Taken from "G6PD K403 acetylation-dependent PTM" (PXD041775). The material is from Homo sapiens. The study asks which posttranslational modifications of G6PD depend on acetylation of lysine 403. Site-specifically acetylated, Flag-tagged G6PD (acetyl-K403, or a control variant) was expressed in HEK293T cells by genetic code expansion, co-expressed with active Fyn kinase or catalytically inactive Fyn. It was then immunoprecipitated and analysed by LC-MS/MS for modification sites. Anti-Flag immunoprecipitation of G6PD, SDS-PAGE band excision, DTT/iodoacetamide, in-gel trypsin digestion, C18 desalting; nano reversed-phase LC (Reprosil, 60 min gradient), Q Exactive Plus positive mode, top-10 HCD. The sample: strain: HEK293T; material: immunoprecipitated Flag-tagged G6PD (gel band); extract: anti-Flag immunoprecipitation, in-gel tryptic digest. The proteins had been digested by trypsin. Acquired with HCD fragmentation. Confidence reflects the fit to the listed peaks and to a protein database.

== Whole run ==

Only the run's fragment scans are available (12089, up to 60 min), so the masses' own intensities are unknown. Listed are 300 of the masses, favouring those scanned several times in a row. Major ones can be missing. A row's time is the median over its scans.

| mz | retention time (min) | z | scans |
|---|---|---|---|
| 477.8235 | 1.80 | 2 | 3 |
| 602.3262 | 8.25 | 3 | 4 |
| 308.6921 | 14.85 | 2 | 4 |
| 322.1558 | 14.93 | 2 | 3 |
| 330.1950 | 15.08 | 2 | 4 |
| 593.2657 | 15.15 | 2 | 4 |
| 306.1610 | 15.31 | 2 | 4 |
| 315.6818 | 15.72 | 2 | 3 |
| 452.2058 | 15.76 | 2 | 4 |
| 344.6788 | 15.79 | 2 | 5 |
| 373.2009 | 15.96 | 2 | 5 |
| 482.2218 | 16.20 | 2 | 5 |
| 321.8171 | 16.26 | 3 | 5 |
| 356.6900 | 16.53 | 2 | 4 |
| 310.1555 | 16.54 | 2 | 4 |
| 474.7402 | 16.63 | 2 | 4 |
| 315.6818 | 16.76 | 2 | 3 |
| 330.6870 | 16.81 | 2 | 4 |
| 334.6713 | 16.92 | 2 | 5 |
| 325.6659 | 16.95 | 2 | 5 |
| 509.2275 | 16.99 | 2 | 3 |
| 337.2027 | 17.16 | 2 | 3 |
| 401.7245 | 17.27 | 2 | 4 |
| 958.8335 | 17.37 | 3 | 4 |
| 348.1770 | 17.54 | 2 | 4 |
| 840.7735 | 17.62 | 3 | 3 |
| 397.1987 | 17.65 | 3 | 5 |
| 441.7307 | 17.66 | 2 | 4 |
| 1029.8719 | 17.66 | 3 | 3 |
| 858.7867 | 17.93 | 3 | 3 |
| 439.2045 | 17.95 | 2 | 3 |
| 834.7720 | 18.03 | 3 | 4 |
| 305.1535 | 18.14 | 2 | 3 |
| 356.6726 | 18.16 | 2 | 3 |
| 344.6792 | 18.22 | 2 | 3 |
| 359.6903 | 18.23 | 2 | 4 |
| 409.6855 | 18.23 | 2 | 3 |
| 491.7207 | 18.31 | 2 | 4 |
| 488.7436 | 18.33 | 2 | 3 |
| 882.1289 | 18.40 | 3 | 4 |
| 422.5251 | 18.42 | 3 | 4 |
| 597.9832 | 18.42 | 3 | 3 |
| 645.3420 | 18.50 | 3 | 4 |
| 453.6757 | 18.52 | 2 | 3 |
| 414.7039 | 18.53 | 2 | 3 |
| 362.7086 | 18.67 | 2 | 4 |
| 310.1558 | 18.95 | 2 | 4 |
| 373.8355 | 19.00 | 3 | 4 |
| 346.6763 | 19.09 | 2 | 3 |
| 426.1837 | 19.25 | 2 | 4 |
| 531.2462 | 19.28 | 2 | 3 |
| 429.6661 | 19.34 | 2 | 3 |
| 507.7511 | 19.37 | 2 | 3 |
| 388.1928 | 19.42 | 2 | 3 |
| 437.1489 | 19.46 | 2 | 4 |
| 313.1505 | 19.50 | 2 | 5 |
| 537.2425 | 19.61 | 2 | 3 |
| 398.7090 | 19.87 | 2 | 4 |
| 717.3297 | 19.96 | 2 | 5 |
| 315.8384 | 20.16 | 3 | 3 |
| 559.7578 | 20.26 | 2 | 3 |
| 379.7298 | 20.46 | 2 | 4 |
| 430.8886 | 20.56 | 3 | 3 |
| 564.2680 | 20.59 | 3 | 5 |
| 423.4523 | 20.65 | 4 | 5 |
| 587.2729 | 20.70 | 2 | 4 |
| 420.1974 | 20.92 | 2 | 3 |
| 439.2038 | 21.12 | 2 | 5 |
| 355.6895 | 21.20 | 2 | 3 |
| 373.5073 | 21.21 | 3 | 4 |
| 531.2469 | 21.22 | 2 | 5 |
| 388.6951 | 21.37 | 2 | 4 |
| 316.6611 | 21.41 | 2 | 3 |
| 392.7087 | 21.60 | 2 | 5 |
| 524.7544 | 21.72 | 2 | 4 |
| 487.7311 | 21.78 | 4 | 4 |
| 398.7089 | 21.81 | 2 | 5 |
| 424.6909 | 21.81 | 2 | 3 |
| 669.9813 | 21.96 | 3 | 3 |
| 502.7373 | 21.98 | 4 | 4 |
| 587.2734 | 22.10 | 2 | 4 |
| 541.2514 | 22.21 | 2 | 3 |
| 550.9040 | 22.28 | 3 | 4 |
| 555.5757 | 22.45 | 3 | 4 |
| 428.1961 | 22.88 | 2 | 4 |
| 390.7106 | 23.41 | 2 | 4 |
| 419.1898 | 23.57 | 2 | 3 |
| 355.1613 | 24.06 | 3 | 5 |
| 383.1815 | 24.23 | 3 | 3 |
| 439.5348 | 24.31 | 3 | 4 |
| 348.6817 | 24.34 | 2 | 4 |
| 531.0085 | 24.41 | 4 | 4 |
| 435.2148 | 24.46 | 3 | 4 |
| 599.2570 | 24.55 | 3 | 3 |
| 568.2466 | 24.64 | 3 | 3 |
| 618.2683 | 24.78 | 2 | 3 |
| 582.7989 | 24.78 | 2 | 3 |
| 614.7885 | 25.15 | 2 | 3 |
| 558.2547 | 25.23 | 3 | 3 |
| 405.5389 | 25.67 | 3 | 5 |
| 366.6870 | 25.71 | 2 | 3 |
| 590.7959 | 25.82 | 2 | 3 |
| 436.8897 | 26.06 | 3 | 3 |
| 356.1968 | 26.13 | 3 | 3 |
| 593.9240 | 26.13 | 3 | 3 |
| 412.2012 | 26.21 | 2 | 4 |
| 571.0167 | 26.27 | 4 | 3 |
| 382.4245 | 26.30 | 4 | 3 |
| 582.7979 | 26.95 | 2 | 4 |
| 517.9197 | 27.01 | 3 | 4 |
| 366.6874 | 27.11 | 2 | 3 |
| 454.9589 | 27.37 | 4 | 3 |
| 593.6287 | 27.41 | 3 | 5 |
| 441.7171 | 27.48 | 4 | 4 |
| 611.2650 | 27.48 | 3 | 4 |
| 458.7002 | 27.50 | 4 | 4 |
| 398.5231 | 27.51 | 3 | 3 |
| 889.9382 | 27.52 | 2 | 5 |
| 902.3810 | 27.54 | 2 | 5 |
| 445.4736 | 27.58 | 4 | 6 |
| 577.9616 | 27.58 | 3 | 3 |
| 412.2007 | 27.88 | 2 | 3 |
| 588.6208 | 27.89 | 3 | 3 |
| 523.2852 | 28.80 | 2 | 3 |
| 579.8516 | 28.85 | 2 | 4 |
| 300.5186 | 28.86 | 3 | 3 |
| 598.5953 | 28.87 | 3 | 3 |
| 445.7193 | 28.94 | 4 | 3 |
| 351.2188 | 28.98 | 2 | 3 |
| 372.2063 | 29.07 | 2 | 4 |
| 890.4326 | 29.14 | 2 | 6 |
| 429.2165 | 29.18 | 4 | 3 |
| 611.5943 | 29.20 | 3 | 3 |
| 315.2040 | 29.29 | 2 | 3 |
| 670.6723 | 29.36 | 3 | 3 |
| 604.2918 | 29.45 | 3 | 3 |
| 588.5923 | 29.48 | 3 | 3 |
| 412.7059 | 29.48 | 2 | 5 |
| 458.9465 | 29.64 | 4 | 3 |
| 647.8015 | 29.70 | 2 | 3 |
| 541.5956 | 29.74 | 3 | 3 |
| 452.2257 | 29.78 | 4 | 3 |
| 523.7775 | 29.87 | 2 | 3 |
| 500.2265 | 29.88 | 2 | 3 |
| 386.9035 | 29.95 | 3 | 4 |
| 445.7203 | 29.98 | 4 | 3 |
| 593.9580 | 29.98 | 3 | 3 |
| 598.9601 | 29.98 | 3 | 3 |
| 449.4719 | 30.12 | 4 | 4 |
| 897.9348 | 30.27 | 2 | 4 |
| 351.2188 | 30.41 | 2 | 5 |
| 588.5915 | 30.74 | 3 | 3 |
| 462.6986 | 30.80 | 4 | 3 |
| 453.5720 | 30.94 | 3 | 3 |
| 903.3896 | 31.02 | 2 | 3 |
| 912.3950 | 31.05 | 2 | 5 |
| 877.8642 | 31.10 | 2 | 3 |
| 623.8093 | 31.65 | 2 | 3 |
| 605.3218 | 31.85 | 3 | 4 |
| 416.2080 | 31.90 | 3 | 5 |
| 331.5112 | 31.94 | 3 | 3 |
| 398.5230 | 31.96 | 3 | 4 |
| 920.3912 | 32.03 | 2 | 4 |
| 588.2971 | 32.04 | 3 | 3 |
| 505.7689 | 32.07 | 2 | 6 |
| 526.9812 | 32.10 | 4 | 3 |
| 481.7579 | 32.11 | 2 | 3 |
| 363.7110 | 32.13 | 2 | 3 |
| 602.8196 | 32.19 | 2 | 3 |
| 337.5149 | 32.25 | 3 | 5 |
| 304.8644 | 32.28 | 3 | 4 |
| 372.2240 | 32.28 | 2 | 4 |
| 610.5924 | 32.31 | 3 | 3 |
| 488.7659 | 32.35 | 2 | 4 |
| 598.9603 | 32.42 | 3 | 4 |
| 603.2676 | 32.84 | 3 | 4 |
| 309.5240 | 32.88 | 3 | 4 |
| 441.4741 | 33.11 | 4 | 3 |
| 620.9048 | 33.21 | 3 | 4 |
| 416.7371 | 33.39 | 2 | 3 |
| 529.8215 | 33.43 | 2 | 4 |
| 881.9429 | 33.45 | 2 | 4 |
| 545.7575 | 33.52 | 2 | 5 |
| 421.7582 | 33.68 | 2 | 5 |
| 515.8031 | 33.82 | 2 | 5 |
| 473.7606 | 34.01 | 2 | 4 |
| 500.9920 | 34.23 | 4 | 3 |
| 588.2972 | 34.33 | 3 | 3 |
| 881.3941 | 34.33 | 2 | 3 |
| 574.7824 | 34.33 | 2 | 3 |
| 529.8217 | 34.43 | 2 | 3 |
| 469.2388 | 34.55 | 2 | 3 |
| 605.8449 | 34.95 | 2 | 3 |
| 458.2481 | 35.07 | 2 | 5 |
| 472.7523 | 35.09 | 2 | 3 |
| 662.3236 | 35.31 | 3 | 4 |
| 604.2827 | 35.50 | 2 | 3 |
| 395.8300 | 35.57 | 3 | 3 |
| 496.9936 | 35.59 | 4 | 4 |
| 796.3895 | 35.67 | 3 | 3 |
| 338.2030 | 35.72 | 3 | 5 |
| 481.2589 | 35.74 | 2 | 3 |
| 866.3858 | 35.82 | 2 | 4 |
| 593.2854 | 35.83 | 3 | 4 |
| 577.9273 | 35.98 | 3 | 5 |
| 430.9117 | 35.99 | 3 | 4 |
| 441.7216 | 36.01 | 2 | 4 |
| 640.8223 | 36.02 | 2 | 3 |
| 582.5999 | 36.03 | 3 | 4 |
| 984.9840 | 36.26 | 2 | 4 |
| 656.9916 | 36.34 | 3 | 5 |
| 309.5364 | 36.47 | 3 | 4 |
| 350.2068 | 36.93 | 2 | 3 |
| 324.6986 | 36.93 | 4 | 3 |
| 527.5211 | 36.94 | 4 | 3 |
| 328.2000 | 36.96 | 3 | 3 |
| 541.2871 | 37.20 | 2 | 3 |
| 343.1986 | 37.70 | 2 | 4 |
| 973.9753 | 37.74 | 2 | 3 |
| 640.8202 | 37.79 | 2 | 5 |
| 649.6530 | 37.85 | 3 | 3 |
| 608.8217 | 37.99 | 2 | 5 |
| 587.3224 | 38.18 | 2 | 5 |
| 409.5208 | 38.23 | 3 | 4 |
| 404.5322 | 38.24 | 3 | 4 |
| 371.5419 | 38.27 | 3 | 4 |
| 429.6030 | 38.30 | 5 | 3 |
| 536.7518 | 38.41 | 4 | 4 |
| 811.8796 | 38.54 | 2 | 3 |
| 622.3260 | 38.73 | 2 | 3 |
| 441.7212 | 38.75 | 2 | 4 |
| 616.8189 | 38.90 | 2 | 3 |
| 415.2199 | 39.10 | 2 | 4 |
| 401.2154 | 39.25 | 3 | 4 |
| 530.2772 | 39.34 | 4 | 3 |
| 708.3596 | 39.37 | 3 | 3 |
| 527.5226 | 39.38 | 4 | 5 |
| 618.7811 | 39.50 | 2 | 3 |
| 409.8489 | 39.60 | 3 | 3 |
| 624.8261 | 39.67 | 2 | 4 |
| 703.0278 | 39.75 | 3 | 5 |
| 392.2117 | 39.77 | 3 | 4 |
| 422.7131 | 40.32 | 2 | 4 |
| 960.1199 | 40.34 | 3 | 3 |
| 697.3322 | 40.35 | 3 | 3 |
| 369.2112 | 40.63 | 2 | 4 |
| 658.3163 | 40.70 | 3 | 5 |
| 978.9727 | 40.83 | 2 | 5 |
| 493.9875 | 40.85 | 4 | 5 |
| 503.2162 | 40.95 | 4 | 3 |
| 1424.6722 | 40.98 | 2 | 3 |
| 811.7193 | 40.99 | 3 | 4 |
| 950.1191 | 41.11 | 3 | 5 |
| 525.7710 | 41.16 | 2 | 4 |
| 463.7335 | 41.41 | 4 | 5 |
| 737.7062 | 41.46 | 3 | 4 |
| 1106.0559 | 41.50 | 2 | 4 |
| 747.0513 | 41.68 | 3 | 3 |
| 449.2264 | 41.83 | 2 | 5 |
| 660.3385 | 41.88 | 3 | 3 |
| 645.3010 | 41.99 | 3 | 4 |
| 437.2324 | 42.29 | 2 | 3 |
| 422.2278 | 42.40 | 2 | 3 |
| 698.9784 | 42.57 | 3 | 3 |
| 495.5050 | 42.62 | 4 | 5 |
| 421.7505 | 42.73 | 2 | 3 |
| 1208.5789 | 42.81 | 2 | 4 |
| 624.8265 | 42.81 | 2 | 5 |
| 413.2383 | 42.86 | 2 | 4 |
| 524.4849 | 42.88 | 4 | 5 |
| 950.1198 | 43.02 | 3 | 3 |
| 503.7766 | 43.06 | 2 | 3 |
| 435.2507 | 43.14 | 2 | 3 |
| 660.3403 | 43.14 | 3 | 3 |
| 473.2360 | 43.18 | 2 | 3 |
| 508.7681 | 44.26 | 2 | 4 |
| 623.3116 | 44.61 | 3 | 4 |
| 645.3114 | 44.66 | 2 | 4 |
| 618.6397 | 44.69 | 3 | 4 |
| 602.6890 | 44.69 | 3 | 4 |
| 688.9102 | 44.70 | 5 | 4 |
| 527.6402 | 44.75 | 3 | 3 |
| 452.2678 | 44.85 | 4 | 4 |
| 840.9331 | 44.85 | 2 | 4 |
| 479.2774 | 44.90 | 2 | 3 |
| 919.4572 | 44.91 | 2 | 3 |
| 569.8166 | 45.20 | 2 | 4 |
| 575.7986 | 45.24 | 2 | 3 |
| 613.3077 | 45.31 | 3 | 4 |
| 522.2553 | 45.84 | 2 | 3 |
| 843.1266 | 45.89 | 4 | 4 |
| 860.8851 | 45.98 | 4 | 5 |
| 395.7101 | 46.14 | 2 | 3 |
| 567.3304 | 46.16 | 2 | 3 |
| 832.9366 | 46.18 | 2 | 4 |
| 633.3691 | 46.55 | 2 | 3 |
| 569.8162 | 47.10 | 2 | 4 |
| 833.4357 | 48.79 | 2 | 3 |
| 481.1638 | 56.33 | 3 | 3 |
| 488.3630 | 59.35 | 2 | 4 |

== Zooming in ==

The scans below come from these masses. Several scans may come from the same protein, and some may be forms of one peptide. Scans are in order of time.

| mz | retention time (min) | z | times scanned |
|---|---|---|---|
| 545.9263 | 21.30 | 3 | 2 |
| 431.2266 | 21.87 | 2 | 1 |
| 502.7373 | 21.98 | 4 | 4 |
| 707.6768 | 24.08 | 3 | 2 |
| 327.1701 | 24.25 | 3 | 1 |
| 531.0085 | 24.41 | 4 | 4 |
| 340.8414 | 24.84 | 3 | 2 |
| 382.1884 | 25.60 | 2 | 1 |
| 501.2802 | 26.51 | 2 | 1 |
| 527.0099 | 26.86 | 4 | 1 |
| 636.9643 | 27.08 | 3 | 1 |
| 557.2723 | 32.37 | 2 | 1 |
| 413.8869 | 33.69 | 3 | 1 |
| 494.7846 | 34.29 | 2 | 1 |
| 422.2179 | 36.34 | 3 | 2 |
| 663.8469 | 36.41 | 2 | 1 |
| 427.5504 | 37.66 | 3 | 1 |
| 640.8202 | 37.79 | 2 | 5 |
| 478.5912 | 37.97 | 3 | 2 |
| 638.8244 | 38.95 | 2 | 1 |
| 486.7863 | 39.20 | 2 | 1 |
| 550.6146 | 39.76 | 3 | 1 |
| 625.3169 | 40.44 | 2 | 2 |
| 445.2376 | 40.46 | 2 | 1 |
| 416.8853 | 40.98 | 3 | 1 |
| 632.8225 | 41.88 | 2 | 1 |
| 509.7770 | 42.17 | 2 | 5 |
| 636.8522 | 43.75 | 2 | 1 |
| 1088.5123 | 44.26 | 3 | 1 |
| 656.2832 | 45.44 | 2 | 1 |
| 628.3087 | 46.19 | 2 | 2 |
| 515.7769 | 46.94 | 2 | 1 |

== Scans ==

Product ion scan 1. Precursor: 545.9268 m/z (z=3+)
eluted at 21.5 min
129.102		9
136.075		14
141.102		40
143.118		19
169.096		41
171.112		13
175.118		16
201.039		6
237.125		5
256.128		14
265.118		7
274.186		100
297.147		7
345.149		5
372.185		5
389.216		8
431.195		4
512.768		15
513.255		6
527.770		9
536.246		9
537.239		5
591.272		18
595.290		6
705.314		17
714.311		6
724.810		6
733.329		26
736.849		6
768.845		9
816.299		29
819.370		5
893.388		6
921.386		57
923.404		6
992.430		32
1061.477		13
Fragment ions:
175.118  y1+
274.186  y2+
389.216  y3+
591.272  y5+
705.314  y6+
893.388  y8+
1061.477  y10+
595.290  y11++
733.329  y13++
768.845  y14++
171.112  b2+
372.185  b7++
724.810  y13-NH3++
736.849  y14-CH4SO++
143.118  a2+
141.102  internal PA-CO
169.096  internal PA
256.128  internal PAS
Assignment: VAM[+15.9949]EKPASTNSDDVR
Match probability: 98%
Other possibilities: none
Source protein: Glucose-6-phosphate 1-dehydrogenase (G6PD, P11413)

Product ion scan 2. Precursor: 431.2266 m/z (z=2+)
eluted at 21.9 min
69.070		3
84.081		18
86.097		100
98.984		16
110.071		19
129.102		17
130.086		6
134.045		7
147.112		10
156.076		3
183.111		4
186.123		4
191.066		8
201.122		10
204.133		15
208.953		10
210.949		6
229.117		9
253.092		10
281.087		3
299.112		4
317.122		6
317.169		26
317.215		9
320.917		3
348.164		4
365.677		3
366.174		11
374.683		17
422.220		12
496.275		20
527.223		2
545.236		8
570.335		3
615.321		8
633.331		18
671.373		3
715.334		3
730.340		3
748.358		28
Fragment ions: none made
Assignment: not identified

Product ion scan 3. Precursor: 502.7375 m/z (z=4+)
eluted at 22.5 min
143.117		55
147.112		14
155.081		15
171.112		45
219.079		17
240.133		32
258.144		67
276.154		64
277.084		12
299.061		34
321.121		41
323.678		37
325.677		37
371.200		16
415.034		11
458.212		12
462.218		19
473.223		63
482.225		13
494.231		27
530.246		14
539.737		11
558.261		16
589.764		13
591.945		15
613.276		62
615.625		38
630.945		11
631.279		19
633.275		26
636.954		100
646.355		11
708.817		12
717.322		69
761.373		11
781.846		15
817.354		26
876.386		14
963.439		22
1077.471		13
Relative to scan 1, the neutral mass is about 372.16 Da heavier. Recurring here: that scan's b2+. Shifted by that mass: scan 1's y2+ to 646.355 (y5+ here), y3+ to 761.373 (y6+ here), y5+ to 963.439 (y8+ here), y6+ to 1077.471 (y9+ here).
Fragment ions:
147.112  y1+
276.154  y2+
646.355  y5+
323.678  y5++
761.373  y6+
876.386  y7+
963.439  y8+
482.225  y8++
1077.471  y9+
589.764  y10++
633.275  y11++
717.322  y13++
613.276  y16+++
636.954  y17+++
171.112  b2+
258.144  y2-H2O+
530.246  y4-NH3+
473.223  y8-H2O++
708.817  y13-NH3++
558.261  b5-NH3+
143.117  a2+
219.079  internal AM[+15.9949]
277.084  internal M[+15.9949]E
371.200  internal DVR
Assignment: VAM[+15.9949]EKPASTNSDDVRDEK
Match probability: 95%
Other possibilities: none
Source protein: Glucose-6-phosphate 1-dehydrogenase (G6PD, P11413)

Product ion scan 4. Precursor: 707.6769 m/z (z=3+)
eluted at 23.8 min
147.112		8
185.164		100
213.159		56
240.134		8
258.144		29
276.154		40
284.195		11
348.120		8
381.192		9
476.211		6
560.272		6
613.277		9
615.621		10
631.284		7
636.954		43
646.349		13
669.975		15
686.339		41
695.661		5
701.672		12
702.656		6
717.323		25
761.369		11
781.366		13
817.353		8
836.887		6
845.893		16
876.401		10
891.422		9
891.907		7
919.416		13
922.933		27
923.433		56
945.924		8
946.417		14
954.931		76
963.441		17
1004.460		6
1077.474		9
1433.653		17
Compared with scan 3, the neutral mass is about 113.09 Da heavier. The peaks in common include that scan's y5+, y6+, y7+, y8+, y9+, y13++, y16+++ and y17+++. Shifted by that mass: scan 3's b2+ to 284.195 (b3+ here).
Fragment ions:
147.112  y1+
276.154  y2+
646.349  y5+
761.369  y6+
381.192  y6++
876.401  y7+
963.441  y8+
1077.474  y9+
1433.653  y13+
717.323  y13++
781.366  y14++
845.893  y15++
919.416  y16++
613.277  y16+++
954.931  y17++
636.954  y17+++
1004.460  y18++
669.975  y18+++
213.159  b2+
284.195  b3+
560.272  b5+
923.433  b17++
258.144  y2-H2O+
836.887  y15-H2O++
922.933  y17-CH4SO++
945.924  y17-H2O++
185.164  a2+
686.339  precursor-CH4SO+++
701.672  precursor-H2O+++
348.120  internal AM[+15.9949]E
Assignment: LVAM[+15.9949]EKPASTNSDDVRDEK
Match probability: 99%
Other possibilities: none
Source protein: Glucose-6-phosphate 1-dehydrogenase (G6PD, P11413)

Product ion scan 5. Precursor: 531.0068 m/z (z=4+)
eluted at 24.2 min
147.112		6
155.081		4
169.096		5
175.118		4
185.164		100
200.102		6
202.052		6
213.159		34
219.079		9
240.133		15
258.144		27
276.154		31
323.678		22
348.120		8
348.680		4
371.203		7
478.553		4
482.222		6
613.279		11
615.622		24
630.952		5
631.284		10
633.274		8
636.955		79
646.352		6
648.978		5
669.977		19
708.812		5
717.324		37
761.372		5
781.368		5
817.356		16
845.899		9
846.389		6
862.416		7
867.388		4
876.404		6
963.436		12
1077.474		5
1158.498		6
Same neutral mass as scan 4, in a different charge state and at about the same time. The peaks in common include scan 4's y8+, y9+, y13++, y14++, y15++, y16+++, y17+++ and y18+++.
Fragment ions:
147.112  y1+
276.154  y2+
646.352  y5+
323.678  y5++
761.372  y6+
876.404  y7+
963.436  y8+
482.222  y8++
1077.474  y9+
633.274  y11++
717.324  y13++
478.553  y13+++
781.368  y14++
845.899  y15++
613.279  y16+++
636.955  y17+++
669.977  y18+++
213.159  b2+
258.144  y2-H2O+
708.812  y13-NH3++
185.164  a2+
169.096  internal PA
219.079  internal AM[+15.9949]
348.120  internal AM[+15.9949]E
371.203  internal DVR
Assignment: LVAM[+15.9949]EKPASTNSDDVRDEK
Match probability: 99%
Other possibilities: none
Source protein: Glucose-6-phosphate 1-dehydrogenase (G6PD, P11413)

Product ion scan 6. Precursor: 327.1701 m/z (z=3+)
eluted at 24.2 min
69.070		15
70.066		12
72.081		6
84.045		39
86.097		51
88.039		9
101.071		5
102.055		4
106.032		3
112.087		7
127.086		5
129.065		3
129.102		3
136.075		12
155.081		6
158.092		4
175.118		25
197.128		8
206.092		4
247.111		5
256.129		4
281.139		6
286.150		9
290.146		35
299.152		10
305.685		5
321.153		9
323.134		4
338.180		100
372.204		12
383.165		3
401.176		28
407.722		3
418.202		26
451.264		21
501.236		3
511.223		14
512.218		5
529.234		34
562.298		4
Fragment ions:
175.118  y1+
338.180  y2+
451.264  y3+
286.150  b2+
401.176  b3+
529.234  b4+
158.092  y1-NH3+
321.153  y2-NH3+
562.298  y4-NH3+
383.165  b3-H2O+
511.223  b4-H2O+
501.236  a4+
84.045  immonium E-H2O
86.097  immonium L/I
88.039  immonium D
101.071  immonium Q
102.055  immonium E
112.087  immonium R-NH3
136.075  immonium Y
Assignment: REDQIYR
Match probability: 99%
Other possibilities: none
Source protein: Glucose-6-phosphate 1-dehydrogenase (G6PD, P11413)

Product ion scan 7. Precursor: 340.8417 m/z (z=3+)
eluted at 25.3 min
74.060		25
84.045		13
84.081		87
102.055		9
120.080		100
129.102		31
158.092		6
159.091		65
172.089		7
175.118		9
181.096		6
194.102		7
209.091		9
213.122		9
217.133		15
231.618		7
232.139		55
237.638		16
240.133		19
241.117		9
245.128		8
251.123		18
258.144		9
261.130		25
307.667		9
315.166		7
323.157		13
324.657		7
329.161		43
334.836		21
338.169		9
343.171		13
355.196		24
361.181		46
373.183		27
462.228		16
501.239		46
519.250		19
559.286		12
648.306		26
Fragment ions:
175.118  y1+
232.139  y2+
361.181  y3+
181.096  y3++
462.228  y4+
231.618  y4++
519.250  y5+
258.144  b2+
355.196  b3+
559.286  b5+
158.092  y1-NH3+
343.171  y3-H2O+
172.089  y3-H2O++
501.239  y5-H2O+
251.123  y5-H2O++
648.306  y6-H2O+
324.657  y6-H2O++
373.183  y7-H2O++
240.133  b2-H2O+
241.117  b2-NH3+
338.169  b3-NH3+
334.836  precursor-H2O+++
217.133  internal PF-CO
245.128  internal PF
74.060  immonium T
84.045  immonium E-H2O
84.081  immonium K-NH3
102.055  immonium E
120.080  immonium F
Assignment: KEPFGTEGR
Match probability: 99%
Other possibilities: none
Source protein: Glucose-6-phosphate 1-dehydrogenase (G6PD, P11413)

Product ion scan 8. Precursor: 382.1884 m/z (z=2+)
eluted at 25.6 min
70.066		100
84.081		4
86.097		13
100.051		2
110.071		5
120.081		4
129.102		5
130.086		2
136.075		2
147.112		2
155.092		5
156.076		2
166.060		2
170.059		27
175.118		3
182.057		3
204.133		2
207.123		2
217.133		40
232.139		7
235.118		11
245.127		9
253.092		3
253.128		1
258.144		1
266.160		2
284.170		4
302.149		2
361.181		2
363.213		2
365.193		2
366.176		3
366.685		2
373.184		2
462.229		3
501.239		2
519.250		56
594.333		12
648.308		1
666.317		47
Compared with scan 7, the neutral mass is about 257.14 Da lighter. Recurring here: scan 7's y1+, y2+, y3+, y4+ and y5+. Shifted by that mass: that scan's b5+ to 302.149 (b3+ here).
Fragment ions:
175.118  y1+
232.139  y2+
361.181  y3+
462.229  y4+
519.250  y5+
666.317  y6+
245.127  b2+
302.149  b3+
501.239  y5-H2O+
648.308  y6-H2O+
217.133  a2+
373.184  precursor-H2O++
70.066  immonium P
120.081  immonium F
Assignment: PFGTEGR
Match probability: 99%
Other possibilities: none
Source protein: Glucose-6-phosphate 1-dehydrogenase (G6PD, P11413)

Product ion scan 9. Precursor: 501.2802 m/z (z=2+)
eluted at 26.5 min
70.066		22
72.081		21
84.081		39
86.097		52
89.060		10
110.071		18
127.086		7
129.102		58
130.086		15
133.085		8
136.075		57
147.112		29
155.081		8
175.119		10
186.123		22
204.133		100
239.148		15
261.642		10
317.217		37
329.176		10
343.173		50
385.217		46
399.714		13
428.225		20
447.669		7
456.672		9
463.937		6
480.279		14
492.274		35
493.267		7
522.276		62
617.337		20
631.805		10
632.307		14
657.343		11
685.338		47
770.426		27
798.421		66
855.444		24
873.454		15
Fragment ions:
147.112  y1+
204.133  y2+
317.217  y3+
480.279  y4+
617.337  y5+
385.217  b3+
522.276  b4+
261.642  b4++
685.338  b5+
343.173  b5++
798.421  b6+
399.714  b6++
855.444  b7+
428.225  b7++
129.102  y1-H2O+
130.086  y1-NH3+
186.123  y2-H2O+
657.343  a5+
770.426  a6+
492.274  precursor-H2O++
84.081  immonium K-NH3
86.097  immonium L/I
110.071  immonium H
136.075  immonium Y
Assignment: RIDHYLGK
Match probability: 99%
Other possibilities: none
Source protein: Glucose-6-phosphate 1-dehydrogenase (G6PD, P11413)

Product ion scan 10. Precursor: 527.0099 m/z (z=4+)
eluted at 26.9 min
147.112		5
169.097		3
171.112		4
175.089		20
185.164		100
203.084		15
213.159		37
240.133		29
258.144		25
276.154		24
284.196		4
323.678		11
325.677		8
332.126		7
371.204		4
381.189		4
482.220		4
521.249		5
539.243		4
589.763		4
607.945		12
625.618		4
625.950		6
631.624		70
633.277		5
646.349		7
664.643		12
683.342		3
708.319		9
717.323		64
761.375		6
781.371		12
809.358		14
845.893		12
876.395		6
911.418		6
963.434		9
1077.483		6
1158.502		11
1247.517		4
Compared with scan 5, this peptide measures about 15.99 Da lighter. Recurring here: scan 5's y7+, y8+, y8++, y9+, y11++, y13++, y14++ and y15++. Moved by the same mass, divided by the ion's charge: that scan's y16+++ to 607.945, y17+++ to 631.624, y18+++ to 664.643.
Fragment ions:
147.112  y1+
276.154  y2+
646.349  y5+
323.678  y5++
761.375  y6+
381.189  y6++
876.395  y7+
963.434  y8+
482.220  y8++
1077.483  y9+
539.243  y9++
589.763  y10++
633.277  y11++
717.323  y13++
781.371  y14++
521.249  y14+++
845.893  y15++
911.418  y16++
607.945  y16+++
631.624  y17+++
664.643  y18+++
213.159  b2+
284.196  b3+
258.144  y2-H2O+
708.319  y13-H2O++
185.164  a2+
169.097  internal PA
171.112  internal VA
175.089  internal AM-CO
203.084  internal AM
332.126  internal AME
371.204  internal DVR
Assignment: LVAMEKPASTNSDDVRDEK
Match probability: 99%
Other possibilities: none
Source protein: Glucose-6-phosphate 1-dehydrogenase (G6PD, P11413)

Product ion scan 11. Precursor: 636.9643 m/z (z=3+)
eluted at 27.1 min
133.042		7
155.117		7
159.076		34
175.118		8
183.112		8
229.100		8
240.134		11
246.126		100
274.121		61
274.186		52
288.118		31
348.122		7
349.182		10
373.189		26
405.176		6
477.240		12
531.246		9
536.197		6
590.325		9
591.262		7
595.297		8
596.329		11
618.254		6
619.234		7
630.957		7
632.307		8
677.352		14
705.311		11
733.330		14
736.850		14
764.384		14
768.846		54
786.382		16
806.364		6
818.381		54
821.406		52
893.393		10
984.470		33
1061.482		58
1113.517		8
Compared with scan 1, this peptide measures about 273.11 Da heavier. Recurring here: that scan's y1+, y2+, y6+, y8+, y10+, y11++, y13++ and y14++.
Fragment ions:
175.118  y1+
274.186  y2+
705.311  y6+
806.364  y7+
893.393  y8+
1061.482  y10+
531.246  y10++
595.297  y11++
733.330  y13++
768.846  y14++
818.381  y15++
274.121  b2+
373.189  b3+
591.262  b5+
736.850  y14-CH4SO++
786.382  y15-CH4SO++
133.042  a1+
246.126  a2+
630.957  precursor-H2O+++
159.076  internal AS
348.122  internal AM[+15.9949]E
405.176  internal M[+15.9949]EK
Assignment: C[+57.0215]LVAM[+15.9949]EKPASTNSDDVR
Match probability: 99%
Other possibilities: none
Source protein: Glucose-6-phosphate 1-dehydrogenase (G6PD, P11413)

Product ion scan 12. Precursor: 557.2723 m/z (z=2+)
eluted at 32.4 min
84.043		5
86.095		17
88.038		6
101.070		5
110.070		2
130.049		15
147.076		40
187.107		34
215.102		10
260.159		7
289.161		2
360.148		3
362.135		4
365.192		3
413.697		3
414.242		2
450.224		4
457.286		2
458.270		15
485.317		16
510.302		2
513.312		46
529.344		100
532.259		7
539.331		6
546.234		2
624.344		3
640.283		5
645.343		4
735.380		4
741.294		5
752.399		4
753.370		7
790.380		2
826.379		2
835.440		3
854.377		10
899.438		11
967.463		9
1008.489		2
Fragment ions:
147.076  y1+
260.159  y2+
510.302  y4+
624.344  y5+
752.399  y6+
899.438  y7+
450.224  y7++
215.102  b2+
362.135  b3+
741.294  b6+
854.377  b7+
967.463  b8+
130.049  y1-NH3+
735.380  y6-NH3+
835.440  y7-CH4SO+
790.380  b7-CH4SO+
88.038  a1+
187.107  a2+
826.379  a7+
365.192  internal NHL
84.043  immonium Q-NH3
86.095  immonium L/I
101.070  immonium Q
110.070  immonium H
Assignment: DVM[+15.9949]QNHLLQ
Match probability: 99%
Other possibilities: none
Source protein: Glucose-6-phosphate 1-dehydrogenase (G6PD, P11413)

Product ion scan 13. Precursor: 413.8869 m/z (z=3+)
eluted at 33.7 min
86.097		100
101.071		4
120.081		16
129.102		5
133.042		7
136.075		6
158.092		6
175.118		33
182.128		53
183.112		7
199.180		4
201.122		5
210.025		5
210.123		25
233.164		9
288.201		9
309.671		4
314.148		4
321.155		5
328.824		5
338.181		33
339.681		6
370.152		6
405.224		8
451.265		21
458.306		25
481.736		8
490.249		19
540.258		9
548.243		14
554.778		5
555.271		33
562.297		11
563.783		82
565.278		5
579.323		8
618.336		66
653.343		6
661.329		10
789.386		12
Compared with scan 6, the neutral mass is about 260.15 Da heavier. The peaks in common include scan 6's y1+, y2+ and y3+. Shifted by that mass: scan 6's b3+ to 661.329 (b5+ here), b4+ to 789.386 (b6+ here).
Fragment ions:
175.118  y1+
338.181  y2+
451.265  y3+
579.323  y4+
490.249  y7++
563.783  y8++
661.329  b5+
789.386  b6+
158.092  y1-NH3+
321.155  y2-NH3+
562.297  y4-NH3+
481.736  y7-NH3++
554.778  y8-H2O++
555.271  y8-NH3++
233.164  a2+
548.243  internal FRED
86.097  immonium L/I
101.071  immonium Q
120.081  immonium F
136.075  immonium Y
Assignment: LFREDQIYR
Match probability: 99%
Other possibilities: none
Source protein: Glucose-6-phosphate 1-dehydrogenase (G6PD, P11413)

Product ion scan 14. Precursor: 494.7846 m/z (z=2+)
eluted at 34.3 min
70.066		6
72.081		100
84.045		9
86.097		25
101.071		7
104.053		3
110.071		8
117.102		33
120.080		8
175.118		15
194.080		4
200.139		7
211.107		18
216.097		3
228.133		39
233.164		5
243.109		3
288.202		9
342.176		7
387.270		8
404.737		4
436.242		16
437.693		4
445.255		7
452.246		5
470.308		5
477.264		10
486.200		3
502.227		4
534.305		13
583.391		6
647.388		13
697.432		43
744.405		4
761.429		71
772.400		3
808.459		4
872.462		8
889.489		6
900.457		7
Fragment ions:
175.118  y1+
288.202  y2+
387.270  y3+
534.305  y4+
647.388  y5+
761.429  y6+
889.489  y7+
228.133  b2+
342.176  b3+
470.308  y4-CH4SO+
583.391  y5-CH4SO+
697.432  y6-CH4SO+
744.405  y6-NH3+
872.462  y7-NH3+
211.107  b2-NH3+
200.139  a2+
243.109  internal QN
72.081  immonium V
84.045  immonium Q-NH3
86.097  immonium L/I
101.071  immonium Q
104.053  immonium M
Assignment: VQNLM[+15.9949]VLR
Match probability: 99%
Other possibilities: none
Source protein: Glucose-6-phosphate 1-dehydrogenase (G6PD, P11413)

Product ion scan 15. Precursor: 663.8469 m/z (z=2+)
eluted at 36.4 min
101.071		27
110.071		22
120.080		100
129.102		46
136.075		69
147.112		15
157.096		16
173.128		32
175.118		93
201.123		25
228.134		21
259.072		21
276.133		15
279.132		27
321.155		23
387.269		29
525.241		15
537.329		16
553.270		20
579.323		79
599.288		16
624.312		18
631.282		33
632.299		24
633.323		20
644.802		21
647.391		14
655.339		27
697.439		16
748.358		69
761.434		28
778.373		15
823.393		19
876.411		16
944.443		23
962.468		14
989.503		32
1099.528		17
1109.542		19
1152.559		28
Relative to scan 13, this peptide measures about 87.04 Da heavier. Recurring here: scan 13's y1+ and y4+. Moved by the same mass: that scan's b5+ to 748.358 (b6+ here), b6+ to 876.411 (b7+ here).
Fragment ions:
175.118  y1+
579.323  y4+
823.393  y6+
201.123  b2+
748.358  b6+
876.411  b7+
989.503  b8+
1152.559  b9+
321.155  y2-NH3+
962.468  y7-NH3+
1109.542  y8-NH3+
173.128  a2+
101.071  immonium Q
120.080  immonium F
136.075  immonium Y
Assignment: SLFREDQIYR
Match probability: 99%
Other possibilities: none
Source protein: Glucose-6-phosphate 1-dehydrogenase (G6PD, P11413)

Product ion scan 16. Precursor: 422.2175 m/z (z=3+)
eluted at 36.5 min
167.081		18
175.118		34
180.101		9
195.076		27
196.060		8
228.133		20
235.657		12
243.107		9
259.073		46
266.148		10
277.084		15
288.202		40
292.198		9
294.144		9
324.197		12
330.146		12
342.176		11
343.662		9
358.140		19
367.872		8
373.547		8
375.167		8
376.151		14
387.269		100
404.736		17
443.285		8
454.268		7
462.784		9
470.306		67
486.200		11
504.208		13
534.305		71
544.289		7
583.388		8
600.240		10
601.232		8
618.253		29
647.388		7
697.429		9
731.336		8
Relative to scan 14, this peptide measures about 276.08 Da heavier. Shared peaks include that scan's y1+, y2+, y3+, y4+ and y5+. Shifted by that mass: scan 14's b2+ to 504.208 (b4+ here), b3+ to 618.253 (b5+ here).
Fragment ions:
175.118  y1+
288.202  y2+
387.269  y3+
534.305  y4+
647.388  y5+
324.197  y5++
277.084  b2+
376.151  b3+
504.208  b4+
618.253  b5+
731.336  b6+
470.306  y4-CH4SO+
583.388  y5-CH4SO+
292.198  y5-CH4SO++
697.429  y6-CH4SO+
259.073  b2-H2O+
358.140  b3-H2O+
486.200  b4-H2O+
600.240  b5-H2O+
601.232  b5-NH3+
228.133  internal VQ
243.107  internal QN
342.176  internal VQN
375.167  internal M[+15.9949]VQ
Assignment: EM[+15.9949]VQNLM[+15.9949]VLR
Match probability: 99%
Other possibilities: none
Source protein: Glucose-6-phosphate 1-dehydrogenase (G6PD, P11413)

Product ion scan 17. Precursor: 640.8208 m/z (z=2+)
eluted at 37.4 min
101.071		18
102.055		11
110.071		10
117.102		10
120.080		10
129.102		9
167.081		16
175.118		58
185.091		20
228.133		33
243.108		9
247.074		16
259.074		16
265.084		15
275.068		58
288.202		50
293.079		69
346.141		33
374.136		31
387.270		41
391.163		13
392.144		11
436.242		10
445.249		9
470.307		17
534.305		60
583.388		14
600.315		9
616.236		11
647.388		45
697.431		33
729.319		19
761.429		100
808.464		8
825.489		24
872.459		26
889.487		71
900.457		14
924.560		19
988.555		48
Against scan 16, the neutral mass is about 16.00 Da heavier. The peaks in common include scan 16's y1+, y2+, y3+, y4+ and y5+. Shifted by that mass: scan 16's b2+ to 293.079, b3+ to 392.144.
Fragment ions:
175.118  y1+
288.202  y2+
387.270  y3+
534.305  y4+
647.388  y5+
761.429  y6+
889.487  y7+
445.249  y7++
988.555  y8+
293.079  b2+
392.144  b3+
470.307  y4-CH4SO+
583.388  y5-CH4SO+
697.431  y6-CH4SO+
825.489  y7-CH4SO+
872.459  y7-NH3+
924.560  y8-CH4SO+
275.068  b2-H2O+
374.136  b3-H2O+
616.236  b5-H2O+
729.319  b6-H2O+
102.055  a1+
265.084  a2+
228.133  internal VQ
243.108  internal QN
391.163  internal M[+31.9898]VQ
101.071  immonium Q
Assignment: EM[+31.9898]VQNLM[+15.9949]VLR
Match probability: 90%
Other possibilities: none
Source protein: Glucose-6-phosphate 1-dehydrogenase (G6PD, P11413)

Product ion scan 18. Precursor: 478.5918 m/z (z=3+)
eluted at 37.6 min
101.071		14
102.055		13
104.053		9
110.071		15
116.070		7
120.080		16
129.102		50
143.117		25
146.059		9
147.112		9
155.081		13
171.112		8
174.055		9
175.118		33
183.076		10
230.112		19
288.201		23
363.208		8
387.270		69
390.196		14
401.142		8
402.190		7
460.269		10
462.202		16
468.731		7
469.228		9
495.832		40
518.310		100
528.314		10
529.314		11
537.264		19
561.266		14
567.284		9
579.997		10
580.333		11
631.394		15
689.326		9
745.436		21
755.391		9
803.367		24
Compared with scan 16, the neutral mass is about 169.12 Da heavier. Recurring here: that scan's y1+, y2+ and y3+.
Fragment ions:
175.118  y1+
288.201  y2+
387.270  y3+
518.310  y4+
631.394  y5+
745.436  y6+
462.202  b4+
561.266  b5+
689.326  b6+
803.367  b7+
402.190  b7++
101.071  immonium Q
102.055  immonium E
104.053  immonium M
Assignment: GKEM[+15.9949]VQNLMVLR
Match probability: 99%
Other possibilities: none
Source protein: Glucose-6-phosphate 1-dehydrogenase (G6PD, P11413)

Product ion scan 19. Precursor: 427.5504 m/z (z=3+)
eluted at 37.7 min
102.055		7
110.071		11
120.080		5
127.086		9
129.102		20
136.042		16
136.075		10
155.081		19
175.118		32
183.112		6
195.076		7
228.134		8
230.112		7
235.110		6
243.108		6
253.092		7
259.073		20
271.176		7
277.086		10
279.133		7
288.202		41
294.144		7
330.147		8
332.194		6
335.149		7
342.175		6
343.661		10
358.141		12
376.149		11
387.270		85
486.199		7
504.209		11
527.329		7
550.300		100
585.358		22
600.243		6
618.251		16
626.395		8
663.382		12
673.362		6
Same neutral mass as scan 17, at another charge and at about the same time. A modification may sit on another residue here, which would move the fragments between the two sites. Recurring here: that scan's y1+, y2+ and y3+.
Fragment ions:
175.118  y1+
288.202  y2+
387.270  y3+
550.300  y4+
663.382  y5+
332.194  y5++
277.086  b2+
376.149  b3+
504.209  b4+
618.251  b5+
271.176  y2-NH3+
259.073  b2-H2O+
358.141  b3-H2O+
486.199  b4-H2O+
600.243  b5-H2O+
102.055  a1+
228.134  internal VQ
243.108  internal QN
342.175  internal VQN
Assignment: EM[+15.9949]VQNLM[+31.9898]VLR
Match probability: 90%
Other possibilities: none
Source protein: Glucose-6-phosphate 1-dehydrogenase (G6PD, P11413)

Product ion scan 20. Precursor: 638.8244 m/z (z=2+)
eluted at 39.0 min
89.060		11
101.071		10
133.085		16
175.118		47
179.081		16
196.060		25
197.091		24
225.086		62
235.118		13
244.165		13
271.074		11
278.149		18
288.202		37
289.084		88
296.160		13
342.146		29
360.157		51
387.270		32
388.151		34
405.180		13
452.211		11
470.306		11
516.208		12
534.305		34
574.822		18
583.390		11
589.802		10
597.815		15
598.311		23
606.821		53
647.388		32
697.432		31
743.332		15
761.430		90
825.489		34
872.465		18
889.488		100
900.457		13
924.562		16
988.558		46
Against scan 16, the neutral mass is about 12.00 Da heavier. Shared peaks include that scan's y1+, y2+, y3+, y4+ and y5+. Shifted by that mass: that scan's b2+ to 289.084, b3+ to 388.151, b4+ to 516.208, b6+ to 743.332.
Fragment ions:
175.118  y1+
288.202  y2+
387.270  y3+
534.305  y4+
647.388  y5+
761.430  y6+
889.488  y7+
988.558  y8+
289.084  b2+
388.151  b3+
516.208  b4+
743.332  b6+
470.306  y4-CH4SO+
583.390  y5-CH4SO+
697.432  y6-CH4SO+
825.489  y7-CH4SO+
872.465  y7-NH3+
924.562  y8-CH4SO+
271.074  b2-H2O+
360.157  a3+
606.821  precursor-CH4SO++
101.071  immonium Q
Assignment: [+27.9949]-EMVQNLM[+15.9949]VLR
Match probability: 90%
Other possibilities: none
Source protein: Glucose-6-phosphate 1-dehydrogenase (G6PD, P11413)

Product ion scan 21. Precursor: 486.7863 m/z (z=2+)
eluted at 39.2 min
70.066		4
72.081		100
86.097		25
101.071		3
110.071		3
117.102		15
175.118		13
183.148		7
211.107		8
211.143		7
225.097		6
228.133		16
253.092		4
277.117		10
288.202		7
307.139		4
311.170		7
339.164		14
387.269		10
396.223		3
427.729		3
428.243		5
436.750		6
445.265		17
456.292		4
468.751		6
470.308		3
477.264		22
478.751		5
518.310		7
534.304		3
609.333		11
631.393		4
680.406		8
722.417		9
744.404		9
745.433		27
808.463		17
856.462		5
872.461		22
Relative to scan 14, the neutral mass is about 16.00 Da lighter. Shared peaks include scan 14's b2+, y1+, y2+ and y3+. Moved by the same mass: that scan's y4+ to 518.310, y5+ to 631.393, y6+ to 745.433.
Fragment ions:
175.118  y1+
288.202  y2+
387.269  y3+
518.310  y4+
631.393  y5+
745.433  y6+
228.133  b2+
856.462  y7-NH3+
211.107  b2-NH3+
72.081  immonium V
86.097  immonium L/I
101.071  immonium Q
Assignment: VQNLMVLR
Match probability: 99%
Other possibilities: none
Source protein: Glucose-6-phosphate 1-dehydrogenase (G6PD, P11413)

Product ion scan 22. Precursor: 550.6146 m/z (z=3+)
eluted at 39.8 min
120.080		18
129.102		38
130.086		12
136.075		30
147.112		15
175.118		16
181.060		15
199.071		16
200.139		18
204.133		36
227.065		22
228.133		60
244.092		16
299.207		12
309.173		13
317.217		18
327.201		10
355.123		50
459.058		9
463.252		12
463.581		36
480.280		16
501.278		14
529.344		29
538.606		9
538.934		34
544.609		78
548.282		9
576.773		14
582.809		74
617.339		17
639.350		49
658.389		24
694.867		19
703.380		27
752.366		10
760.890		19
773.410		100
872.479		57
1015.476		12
Compared with scan 9, this peptide measures about 648.28 Da heavier. Shared peaks include scan 9's y1+, y2+, y3+, y4+ and y5+. Shifted by that mass, divided by the ion's charge: scan 9's b7++ to 752.366 (b12++ here).
Fragment ions:
147.112  y1+
204.133  y2+
317.217  y3+
480.280  y4+
617.339  y5+
309.173  y5++
501.278  y8++
582.809  y9++
639.350  y10++
703.380  y11++
760.890  y12++
752.366  b12++
129.102  y1-H2O+
130.086  y1-NH3+
299.207  y3-H2O+
463.252  y4-NH3+
694.867  y11-NH3++
227.065  b2-H2O+
355.123  b3-H2O+
1015.476  b8-H2O+
576.773  b9-H2O++
544.609  precursor-H2O+++
244.092  internal DQ
548.282  internal YRID
136.075  immonium Y
Assignment: EDQIYRIDHYLGK
Match probability: 99%
Other possibilities: none
Source protein: Glucose-6-phosphate 1-dehydrogenase (G6PD, P11413)

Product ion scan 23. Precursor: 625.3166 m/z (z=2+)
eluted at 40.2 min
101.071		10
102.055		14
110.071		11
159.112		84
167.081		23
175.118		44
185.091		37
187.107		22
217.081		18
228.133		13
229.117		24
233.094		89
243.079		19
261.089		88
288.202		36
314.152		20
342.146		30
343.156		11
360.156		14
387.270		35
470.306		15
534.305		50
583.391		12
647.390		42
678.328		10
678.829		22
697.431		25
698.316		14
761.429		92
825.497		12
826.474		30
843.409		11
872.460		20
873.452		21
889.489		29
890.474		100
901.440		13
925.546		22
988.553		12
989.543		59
Relative to scan 16, this peptide measures about 15.01 Da lighter. Shared peaks include that scan's y1+, y2+, y3+, y4+ and y5+.
Fragment ions:
175.118  y1+
288.202  y2+
387.270  y3+
534.305  y4+
647.390  y5+
761.429  y6+
890.474  y7+
989.543  y8+
261.089  b2+
360.156  b3+
470.306  y4-CH4SO+
583.391  y5-CH4SO+
697.431  y6-CH4SO+
826.474  y7-CH4SO+
873.452  y7-NH3+
925.546  y8-CH4SO+
243.079  b2-H2O+
342.146  b3-H2O+
698.316  b6-H2O+
102.055  a1+
233.094  a2+
228.133  internal NL
229.117  internal VQ[+0.9840]
Assignment: EMVQ[+0.9840]NLM[+15.9949]VLR
Match probability: 98%
Other possibilities: none
Source protein: Glucose-6-phosphate 1-dehydrogenase (G6PD, P11413)

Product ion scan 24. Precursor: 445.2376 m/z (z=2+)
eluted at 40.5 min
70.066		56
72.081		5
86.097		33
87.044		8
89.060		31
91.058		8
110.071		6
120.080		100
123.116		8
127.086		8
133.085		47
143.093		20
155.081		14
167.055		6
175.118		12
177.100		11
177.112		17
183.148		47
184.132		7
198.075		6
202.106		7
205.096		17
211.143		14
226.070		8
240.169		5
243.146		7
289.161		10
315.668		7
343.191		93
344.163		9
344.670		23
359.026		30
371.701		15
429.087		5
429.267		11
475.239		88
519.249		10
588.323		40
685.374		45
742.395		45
Fragment ions:
175.118  y1+
289.161  y2+
475.239  y3+
588.323  y4+
685.374  y5+
343.191  y5++
742.395  y6+
371.701  y6++
205.096  b2+
177.100  a2+
127.086  internal GP-CO
155.081  internal GP
183.148  internal PI-CO
211.143  internal PI
70.066  immonium P
86.097  immonium L/I
120.080  immonium F
Assignment: FGPIWNR
Match probability: 99%
Other possibilities: none
Source protein: Glucose-6-phosphate 1-dehydrogenase (G6PD, P11413)

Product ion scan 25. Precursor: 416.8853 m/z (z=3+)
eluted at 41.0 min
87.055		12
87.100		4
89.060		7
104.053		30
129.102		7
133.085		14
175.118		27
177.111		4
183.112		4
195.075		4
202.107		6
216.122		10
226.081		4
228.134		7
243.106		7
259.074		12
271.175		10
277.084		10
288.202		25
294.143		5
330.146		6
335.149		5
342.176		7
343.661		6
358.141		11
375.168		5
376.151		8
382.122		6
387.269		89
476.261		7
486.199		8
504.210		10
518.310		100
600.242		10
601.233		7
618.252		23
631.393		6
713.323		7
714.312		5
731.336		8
Compared with scan 16, the neutral mass is about 16.00 Da lighter. The peaks in common include scan 16's b2+, b3+, b4+, b5+, b6+, y1+, y2+ and y3+. Moved by the same mass: that scan's y4+ to 518.310, y5+ to 631.393.
Fragment ions:
175.118  y1+
288.202  y2+
387.269  y3+
518.310  y4+
631.393  y5+
277.084  b2+
376.151  b3+
504.210  b4+
618.252  b5+
731.336  b6+
271.175  y2-NH3+
259.074  b2-H2O+
358.141  b3-H2O+
486.199  b4-H2O+
600.242  b5-H2O+
713.323  b6-H2O+
714.312  b6-NH3+
228.134  internal VQ
243.106  internal QN
342.176  internal VQN
375.168  internal M[+15.9949]VQ
87.055  immonium N
104.053  immonium M
Assignment: EM[+15.9949]VQNLMVLR
Match probability: 99%
Other possibilities: none
Source protein: Glucose-6-phosphate 1-dehydrogenase (G6PD, P11413)

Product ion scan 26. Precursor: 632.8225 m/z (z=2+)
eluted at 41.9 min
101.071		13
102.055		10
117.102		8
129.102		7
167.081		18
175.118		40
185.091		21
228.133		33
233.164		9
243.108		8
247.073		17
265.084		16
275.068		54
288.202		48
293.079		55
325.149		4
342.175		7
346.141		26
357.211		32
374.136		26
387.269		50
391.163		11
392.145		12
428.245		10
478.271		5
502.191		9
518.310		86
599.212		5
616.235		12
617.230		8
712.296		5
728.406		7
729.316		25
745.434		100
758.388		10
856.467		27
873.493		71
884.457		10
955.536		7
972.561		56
Against scan 17, the neutral mass is about 16.00 Da lighter. Recurring here: scan 17's b2+, b3+, y1+, y2+ and y3+. Moved by the same mass: that scan's y4+ to 518.310, y6+ to 745.434, y7+ to 873.493, y8+ to 972.561.
Fragment ions:
175.118  y1+
288.202  y2+
387.269  y3+
518.310  y4+
745.434  y6+
873.493  y7+
972.561  y8+
293.079  b2+
392.145  b3+
728.406  y6-NH3+
856.467  y7-NH3+
955.536  y8-NH3+
478.271  y8-NH3++
275.068  b2-H2O+
374.136  b3-H2O+
502.191  b4-H2O+
616.235  b5-H2O+
729.316  b6-H2O+
102.055  a1+
265.084  a2+
228.133  internal VQ
243.108  internal QN
342.175  internal VQN
391.163  internal M[+31.9898]VQ
101.071  immonium Q
Assignment: EM[+31.9898]VQNLMVLR
Match probability: 90%
Other possibilities: none
Source protein: Glucose-6-phosphate 1-dehydrogenase (G6PD, P11413)

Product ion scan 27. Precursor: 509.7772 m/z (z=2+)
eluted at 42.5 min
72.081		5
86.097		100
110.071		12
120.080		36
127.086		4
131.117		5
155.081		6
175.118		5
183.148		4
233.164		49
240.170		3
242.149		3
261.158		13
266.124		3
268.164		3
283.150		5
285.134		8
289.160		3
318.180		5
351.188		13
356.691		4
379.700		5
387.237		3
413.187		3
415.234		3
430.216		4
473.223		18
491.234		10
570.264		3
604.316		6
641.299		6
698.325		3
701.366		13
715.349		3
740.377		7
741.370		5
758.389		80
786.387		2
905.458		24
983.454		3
Compared with scan 24, this peptide measures about 129.08 Da heavier. Shared peaks include scan 24's y1+ and y2+. Shifted by that mass: scan 24's y3+ to 604.316 (y4+ here).
Fragment ions:
175.118  y1+
289.160  y2+
491.234  y3+
604.316  y4+
701.366  y5+
351.188  y5++
758.389  y6+
379.700  y6++
905.458  y7+
261.158  b2+
318.180  b3+
415.234  b4+
473.223  y3-H2O+
741.370  y6-NH3+
233.164  a2+
387.237  a4+
127.086  internal GP-CO
155.081  internal GP
268.164  internal GPI
86.097  immonium L/I
120.080  immonium F
Assignment: IFGPIW[+15.9949]NR
Match probability: 90%
Other possibilities: none
Source protein: Glucose-6-phosphate 1-dehydrogenase (G6PD, P11413)

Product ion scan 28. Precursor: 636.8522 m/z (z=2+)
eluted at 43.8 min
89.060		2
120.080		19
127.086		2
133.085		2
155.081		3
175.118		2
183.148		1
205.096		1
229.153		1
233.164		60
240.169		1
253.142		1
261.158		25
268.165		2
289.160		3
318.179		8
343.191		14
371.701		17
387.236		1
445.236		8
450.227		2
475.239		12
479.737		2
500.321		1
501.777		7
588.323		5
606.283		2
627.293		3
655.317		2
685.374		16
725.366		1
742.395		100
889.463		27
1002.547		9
Compared with scan 24, this peptide measures about 383.23 Da heavier. The peaks in common include scan 24's y1+, y2+, y3+, y6+ and y6++. Moved by the same mass: scan 24's b2+ to 588.323 (b5+ here).
Fragment ions:
175.118  y1+
289.160  y2+
475.239  y3+
742.395  y6+
371.701  y6++
889.463  y7+
445.236  y7++
1002.547  y8+
501.777  y8++
588.323  b5+
685.374  b6+
343.191  b6++
725.366  y6-NH3+
253.142  b2-H2O+
127.086  internal GP-CO
155.081  internal GP
205.096  internal FG
233.164  internal IF-CO
261.158  internal IF
268.165  internal GPI
318.179  internal IFG
120.080  immonium F
Assignment: NRIFGPIWNR
Match probability: 99%
Other possibilities: none
Source protein: Glucose-6-phosphate 1-dehydrogenase (G6PD, P11413)

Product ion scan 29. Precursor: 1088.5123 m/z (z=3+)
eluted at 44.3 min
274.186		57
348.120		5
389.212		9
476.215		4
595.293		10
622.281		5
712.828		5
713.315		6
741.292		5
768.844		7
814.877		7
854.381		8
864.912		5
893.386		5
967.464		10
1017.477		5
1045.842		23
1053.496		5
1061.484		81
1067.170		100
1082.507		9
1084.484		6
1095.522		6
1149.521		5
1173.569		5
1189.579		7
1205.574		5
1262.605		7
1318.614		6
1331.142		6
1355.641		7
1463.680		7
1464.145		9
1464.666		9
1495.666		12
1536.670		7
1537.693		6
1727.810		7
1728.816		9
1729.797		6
Fragment ions:
274.186  y2+
389.212  y3+
893.386  y8+
1061.484  y10+
1189.579  y11+
595.293  y11++
1318.614  y12+
1536.670  y14+
768.844  y14++
1355.641  b11+
814.877  b13++
1727.810  b14+
1495.666  b26++
1067.170  precursor-CH4SO+++
1082.507  precursor-H2O+++
348.120  internal AM[+15.9949]E
476.215  internal AM[+15.9949]EK
1728.816  b14+ isotope
Assignment: DVM[+31.9898]QNHLLQMLC[+57.0215]LVAM[+15.9949]EKPASTNSDDVR
Match probability: 20%
Other possibilities: DVMQNHLLQM[+31.9898]LC[+57.0215]LVAM[+15.9949]EKPASTNSDDVR [15%]
Source protein: Glucose-6-phosphate 1-dehydrogenase (G6PD, P11413), if the peptide is right

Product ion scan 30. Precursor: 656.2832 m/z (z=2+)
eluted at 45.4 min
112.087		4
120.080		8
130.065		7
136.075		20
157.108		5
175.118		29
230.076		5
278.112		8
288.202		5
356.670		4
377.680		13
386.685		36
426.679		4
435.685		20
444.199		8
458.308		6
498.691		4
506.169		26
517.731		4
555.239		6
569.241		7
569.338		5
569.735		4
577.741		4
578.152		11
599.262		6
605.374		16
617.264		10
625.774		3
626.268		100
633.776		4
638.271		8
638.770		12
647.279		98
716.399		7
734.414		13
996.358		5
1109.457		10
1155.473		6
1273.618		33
Fragment ions:
175.118  y1+
288.202  y2+
458.308  y4+
605.374  y5+
734.414  y6+
444.199  y7++
517.731  y8++
599.262  y9++
278.112  b3+
578.152  b5+
157.108  y1-H2O+
716.399  y6-H2O+
435.685  y7-NH3++
647.279  precursor-H2O++
112.087  immonium R-NH3
120.080  immonium F
136.075  immonium Y
Assignment: GGYFDEFGIIR, carrying a calcium ion in place of two protons (+37.947 Da) at an undetermined site
Match probability: 90%
Other possibilities: none
Source protein: Glucose-6-phosphate 1-dehydrogenase (G6PD, P11413)

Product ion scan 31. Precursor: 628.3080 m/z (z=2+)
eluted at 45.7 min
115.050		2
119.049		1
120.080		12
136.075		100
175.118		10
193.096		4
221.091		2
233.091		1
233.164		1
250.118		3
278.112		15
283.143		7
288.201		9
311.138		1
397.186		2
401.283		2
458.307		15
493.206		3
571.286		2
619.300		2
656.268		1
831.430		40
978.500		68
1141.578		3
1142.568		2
Against scan 30, this peptide measures about 55.95 Da lighter. The peaks in common include scan 30's b3+, y1+, y2+ and y4+. Moved by the same mass, divided by the ion's charge: that scan's y9++ to 571.286.
Fragment ions:
175.118  y1+
288.201  y2+
401.283  y3+
458.307  y4+
831.430  y7+
978.500  y8+
571.286  y9++
115.050  b2+
278.112  b3+
250.118  a3+
619.300  precursor-H2O++
193.096  internal GY-CO
221.091  internal GY
283.143  internal YF-CO
311.138  internal YF
120.080  immonium F
136.075  immonium Y
Assignment: GGYFD[-18.0106]EFGIIR
Match probability: 60%
Other possibilities: GGYFDE[-18.0106]FGIIR [25%]
Source protein: Glucose-6-phosphate 1-dehydrogenase (G6PD, P11413)

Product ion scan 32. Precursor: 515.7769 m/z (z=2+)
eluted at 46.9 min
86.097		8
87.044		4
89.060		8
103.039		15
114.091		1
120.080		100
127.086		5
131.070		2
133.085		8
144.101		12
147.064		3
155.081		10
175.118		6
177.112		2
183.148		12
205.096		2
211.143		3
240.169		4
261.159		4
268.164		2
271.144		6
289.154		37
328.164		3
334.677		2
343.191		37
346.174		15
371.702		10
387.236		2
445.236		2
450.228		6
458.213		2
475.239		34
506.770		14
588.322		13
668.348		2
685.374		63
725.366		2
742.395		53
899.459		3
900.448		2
Compared with scan 24, this peptide measures about 141.08 Da heavier. Recurring here: scan 24's y1+, y3+, y4+, y5+, y5++ and y6++. Moved by the same mass: scan 24's b2+ to 346.174 (b3+ here).
Fragment ions:
175.118  y1+
475.239  y3+
588.322  y4+
685.374  y5+
343.191  y5++
371.702  y6++
445.236  y7++
289.154  b2+
346.174  b3+
742.395  b6+
458.213  y3-NH3+
668.348  y5-NH3+
334.677  y5-NH3++
725.366  y6-NH3+
271.144  b2-H2O+
328.164  b3-H2O+
114.091  a1+
261.159  a2+
506.770  precursor-H2O++
127.086  internal GP-CO
155.081  internal GP
183.148  internal PI-CO
205.096  internal FG
211.143  internal PI
268.164  internal GPI
86.097  immonium L/I
120.080  immonium F
Assignment: [+27.9949]-IFGPIWNR
Match probability: 90%
Other possibilities: none
Source protein: Glucose-6-phosphate 1-dehydrogenase (G6PD, P11413)

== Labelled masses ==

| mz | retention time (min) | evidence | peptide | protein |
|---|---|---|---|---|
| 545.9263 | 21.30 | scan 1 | VAM[+15.9949]EKPASTNSDDVR | G6PD |
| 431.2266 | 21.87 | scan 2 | unknown | - |
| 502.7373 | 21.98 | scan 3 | VAM[+15.9949]EKPASTNSDDVRDEK | G6PD |
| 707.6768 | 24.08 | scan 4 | LVAM[+15.9949]EKPASTNSDDVRDEK | G6PD |
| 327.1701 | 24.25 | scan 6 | REDQIYR | G6PD |
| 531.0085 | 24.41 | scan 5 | LVAM[+15.9949]EKPASTNSDDVRDEK | G6PD |
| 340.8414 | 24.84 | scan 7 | KEPFGTEGR | G6PD |
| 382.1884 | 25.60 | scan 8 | PFGTEGR | G6PD |
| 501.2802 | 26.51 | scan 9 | RIDHYLGK | G6PD |
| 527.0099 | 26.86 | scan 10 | LVAMEKPASTNSDDVRDEK | G6PD |
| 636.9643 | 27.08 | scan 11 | C[+57.0215]LVAM[+15.9949]EKPASTNSDDVR | G6PD |
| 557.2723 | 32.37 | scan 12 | DVM[+15.9949]QNHLLQ | G6PD |
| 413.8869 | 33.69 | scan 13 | LFREDQIYR | G6PD |
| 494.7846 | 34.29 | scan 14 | VQNLM[+15.9949]VLR | G6PD |
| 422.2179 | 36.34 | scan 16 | EM[+15.9949]VQNLM[+15.9949]VLR | G6PD |
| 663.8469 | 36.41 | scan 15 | SLFREDQIYR | G6PD |
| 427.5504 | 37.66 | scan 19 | EM[+15.9949]VQNLM[+31.9898]VLR | G6PD |
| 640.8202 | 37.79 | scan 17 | EM[+31.9898]VQNLM[+15.9949]VLR | G6PD |
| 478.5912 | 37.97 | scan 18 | GKEM[+15.9949]VQNLMVLR | G6PD |
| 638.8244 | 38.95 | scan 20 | [+27.9949]-EMVQNLM[+15.9949]VLR | G6PD |
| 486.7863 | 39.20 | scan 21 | VQNLMVLR | G6PD |
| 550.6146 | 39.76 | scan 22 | EDQIYRIDHYLGK | G6PD |
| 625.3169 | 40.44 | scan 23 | EMVQ[+0.9840]NLM[+15.9949]VLR | G6PD |
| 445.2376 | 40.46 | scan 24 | FGPIWNR | G6PD |
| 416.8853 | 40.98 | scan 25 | EM[+15.9949]VQNLMVLR | G6PD |
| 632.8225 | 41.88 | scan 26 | EM[+31.9898]VQNLMVLR | G6PD |
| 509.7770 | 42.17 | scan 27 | IFGPIW[+15.9949]NR | G6PD |
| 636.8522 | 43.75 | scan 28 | NRIFGPIWNR | G6PD |
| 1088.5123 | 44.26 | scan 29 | DVM[+31.9898]QNHLLQMLC[+57.0215]LVAM[+15.9949]EKPASTNSDDVR (only a guess) | G6PD, if the peptide is right |
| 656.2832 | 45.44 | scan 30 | GGYFDEFGIIR with a calcium ion in place of two protons (+37.947 Da) (unlocalised) | G6PD |
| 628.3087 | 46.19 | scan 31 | GGYFD[-18.0106]EFGIIR (site uncertain) | G6PD |
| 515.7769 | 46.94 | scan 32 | [+27.9949]-IFGPIWNR | G6PD |

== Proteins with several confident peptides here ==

- Scans 1, 3, 4, 5, 6, 7, 8, 9, 10, 11, 12, 13, 14, 15, 16, 17, 18, 19, 20, 21, 22, 23, 24, 25, 26, 27, 28, 30, 31 and 32: 19 peptides of Glucose-6-phosphate 1-dehydrogenase (G6PD, P11413). These scans cover residues 189-215, 218-227, 238-266 and 269-288 of its 515 residues. Scan 29 may belong here too.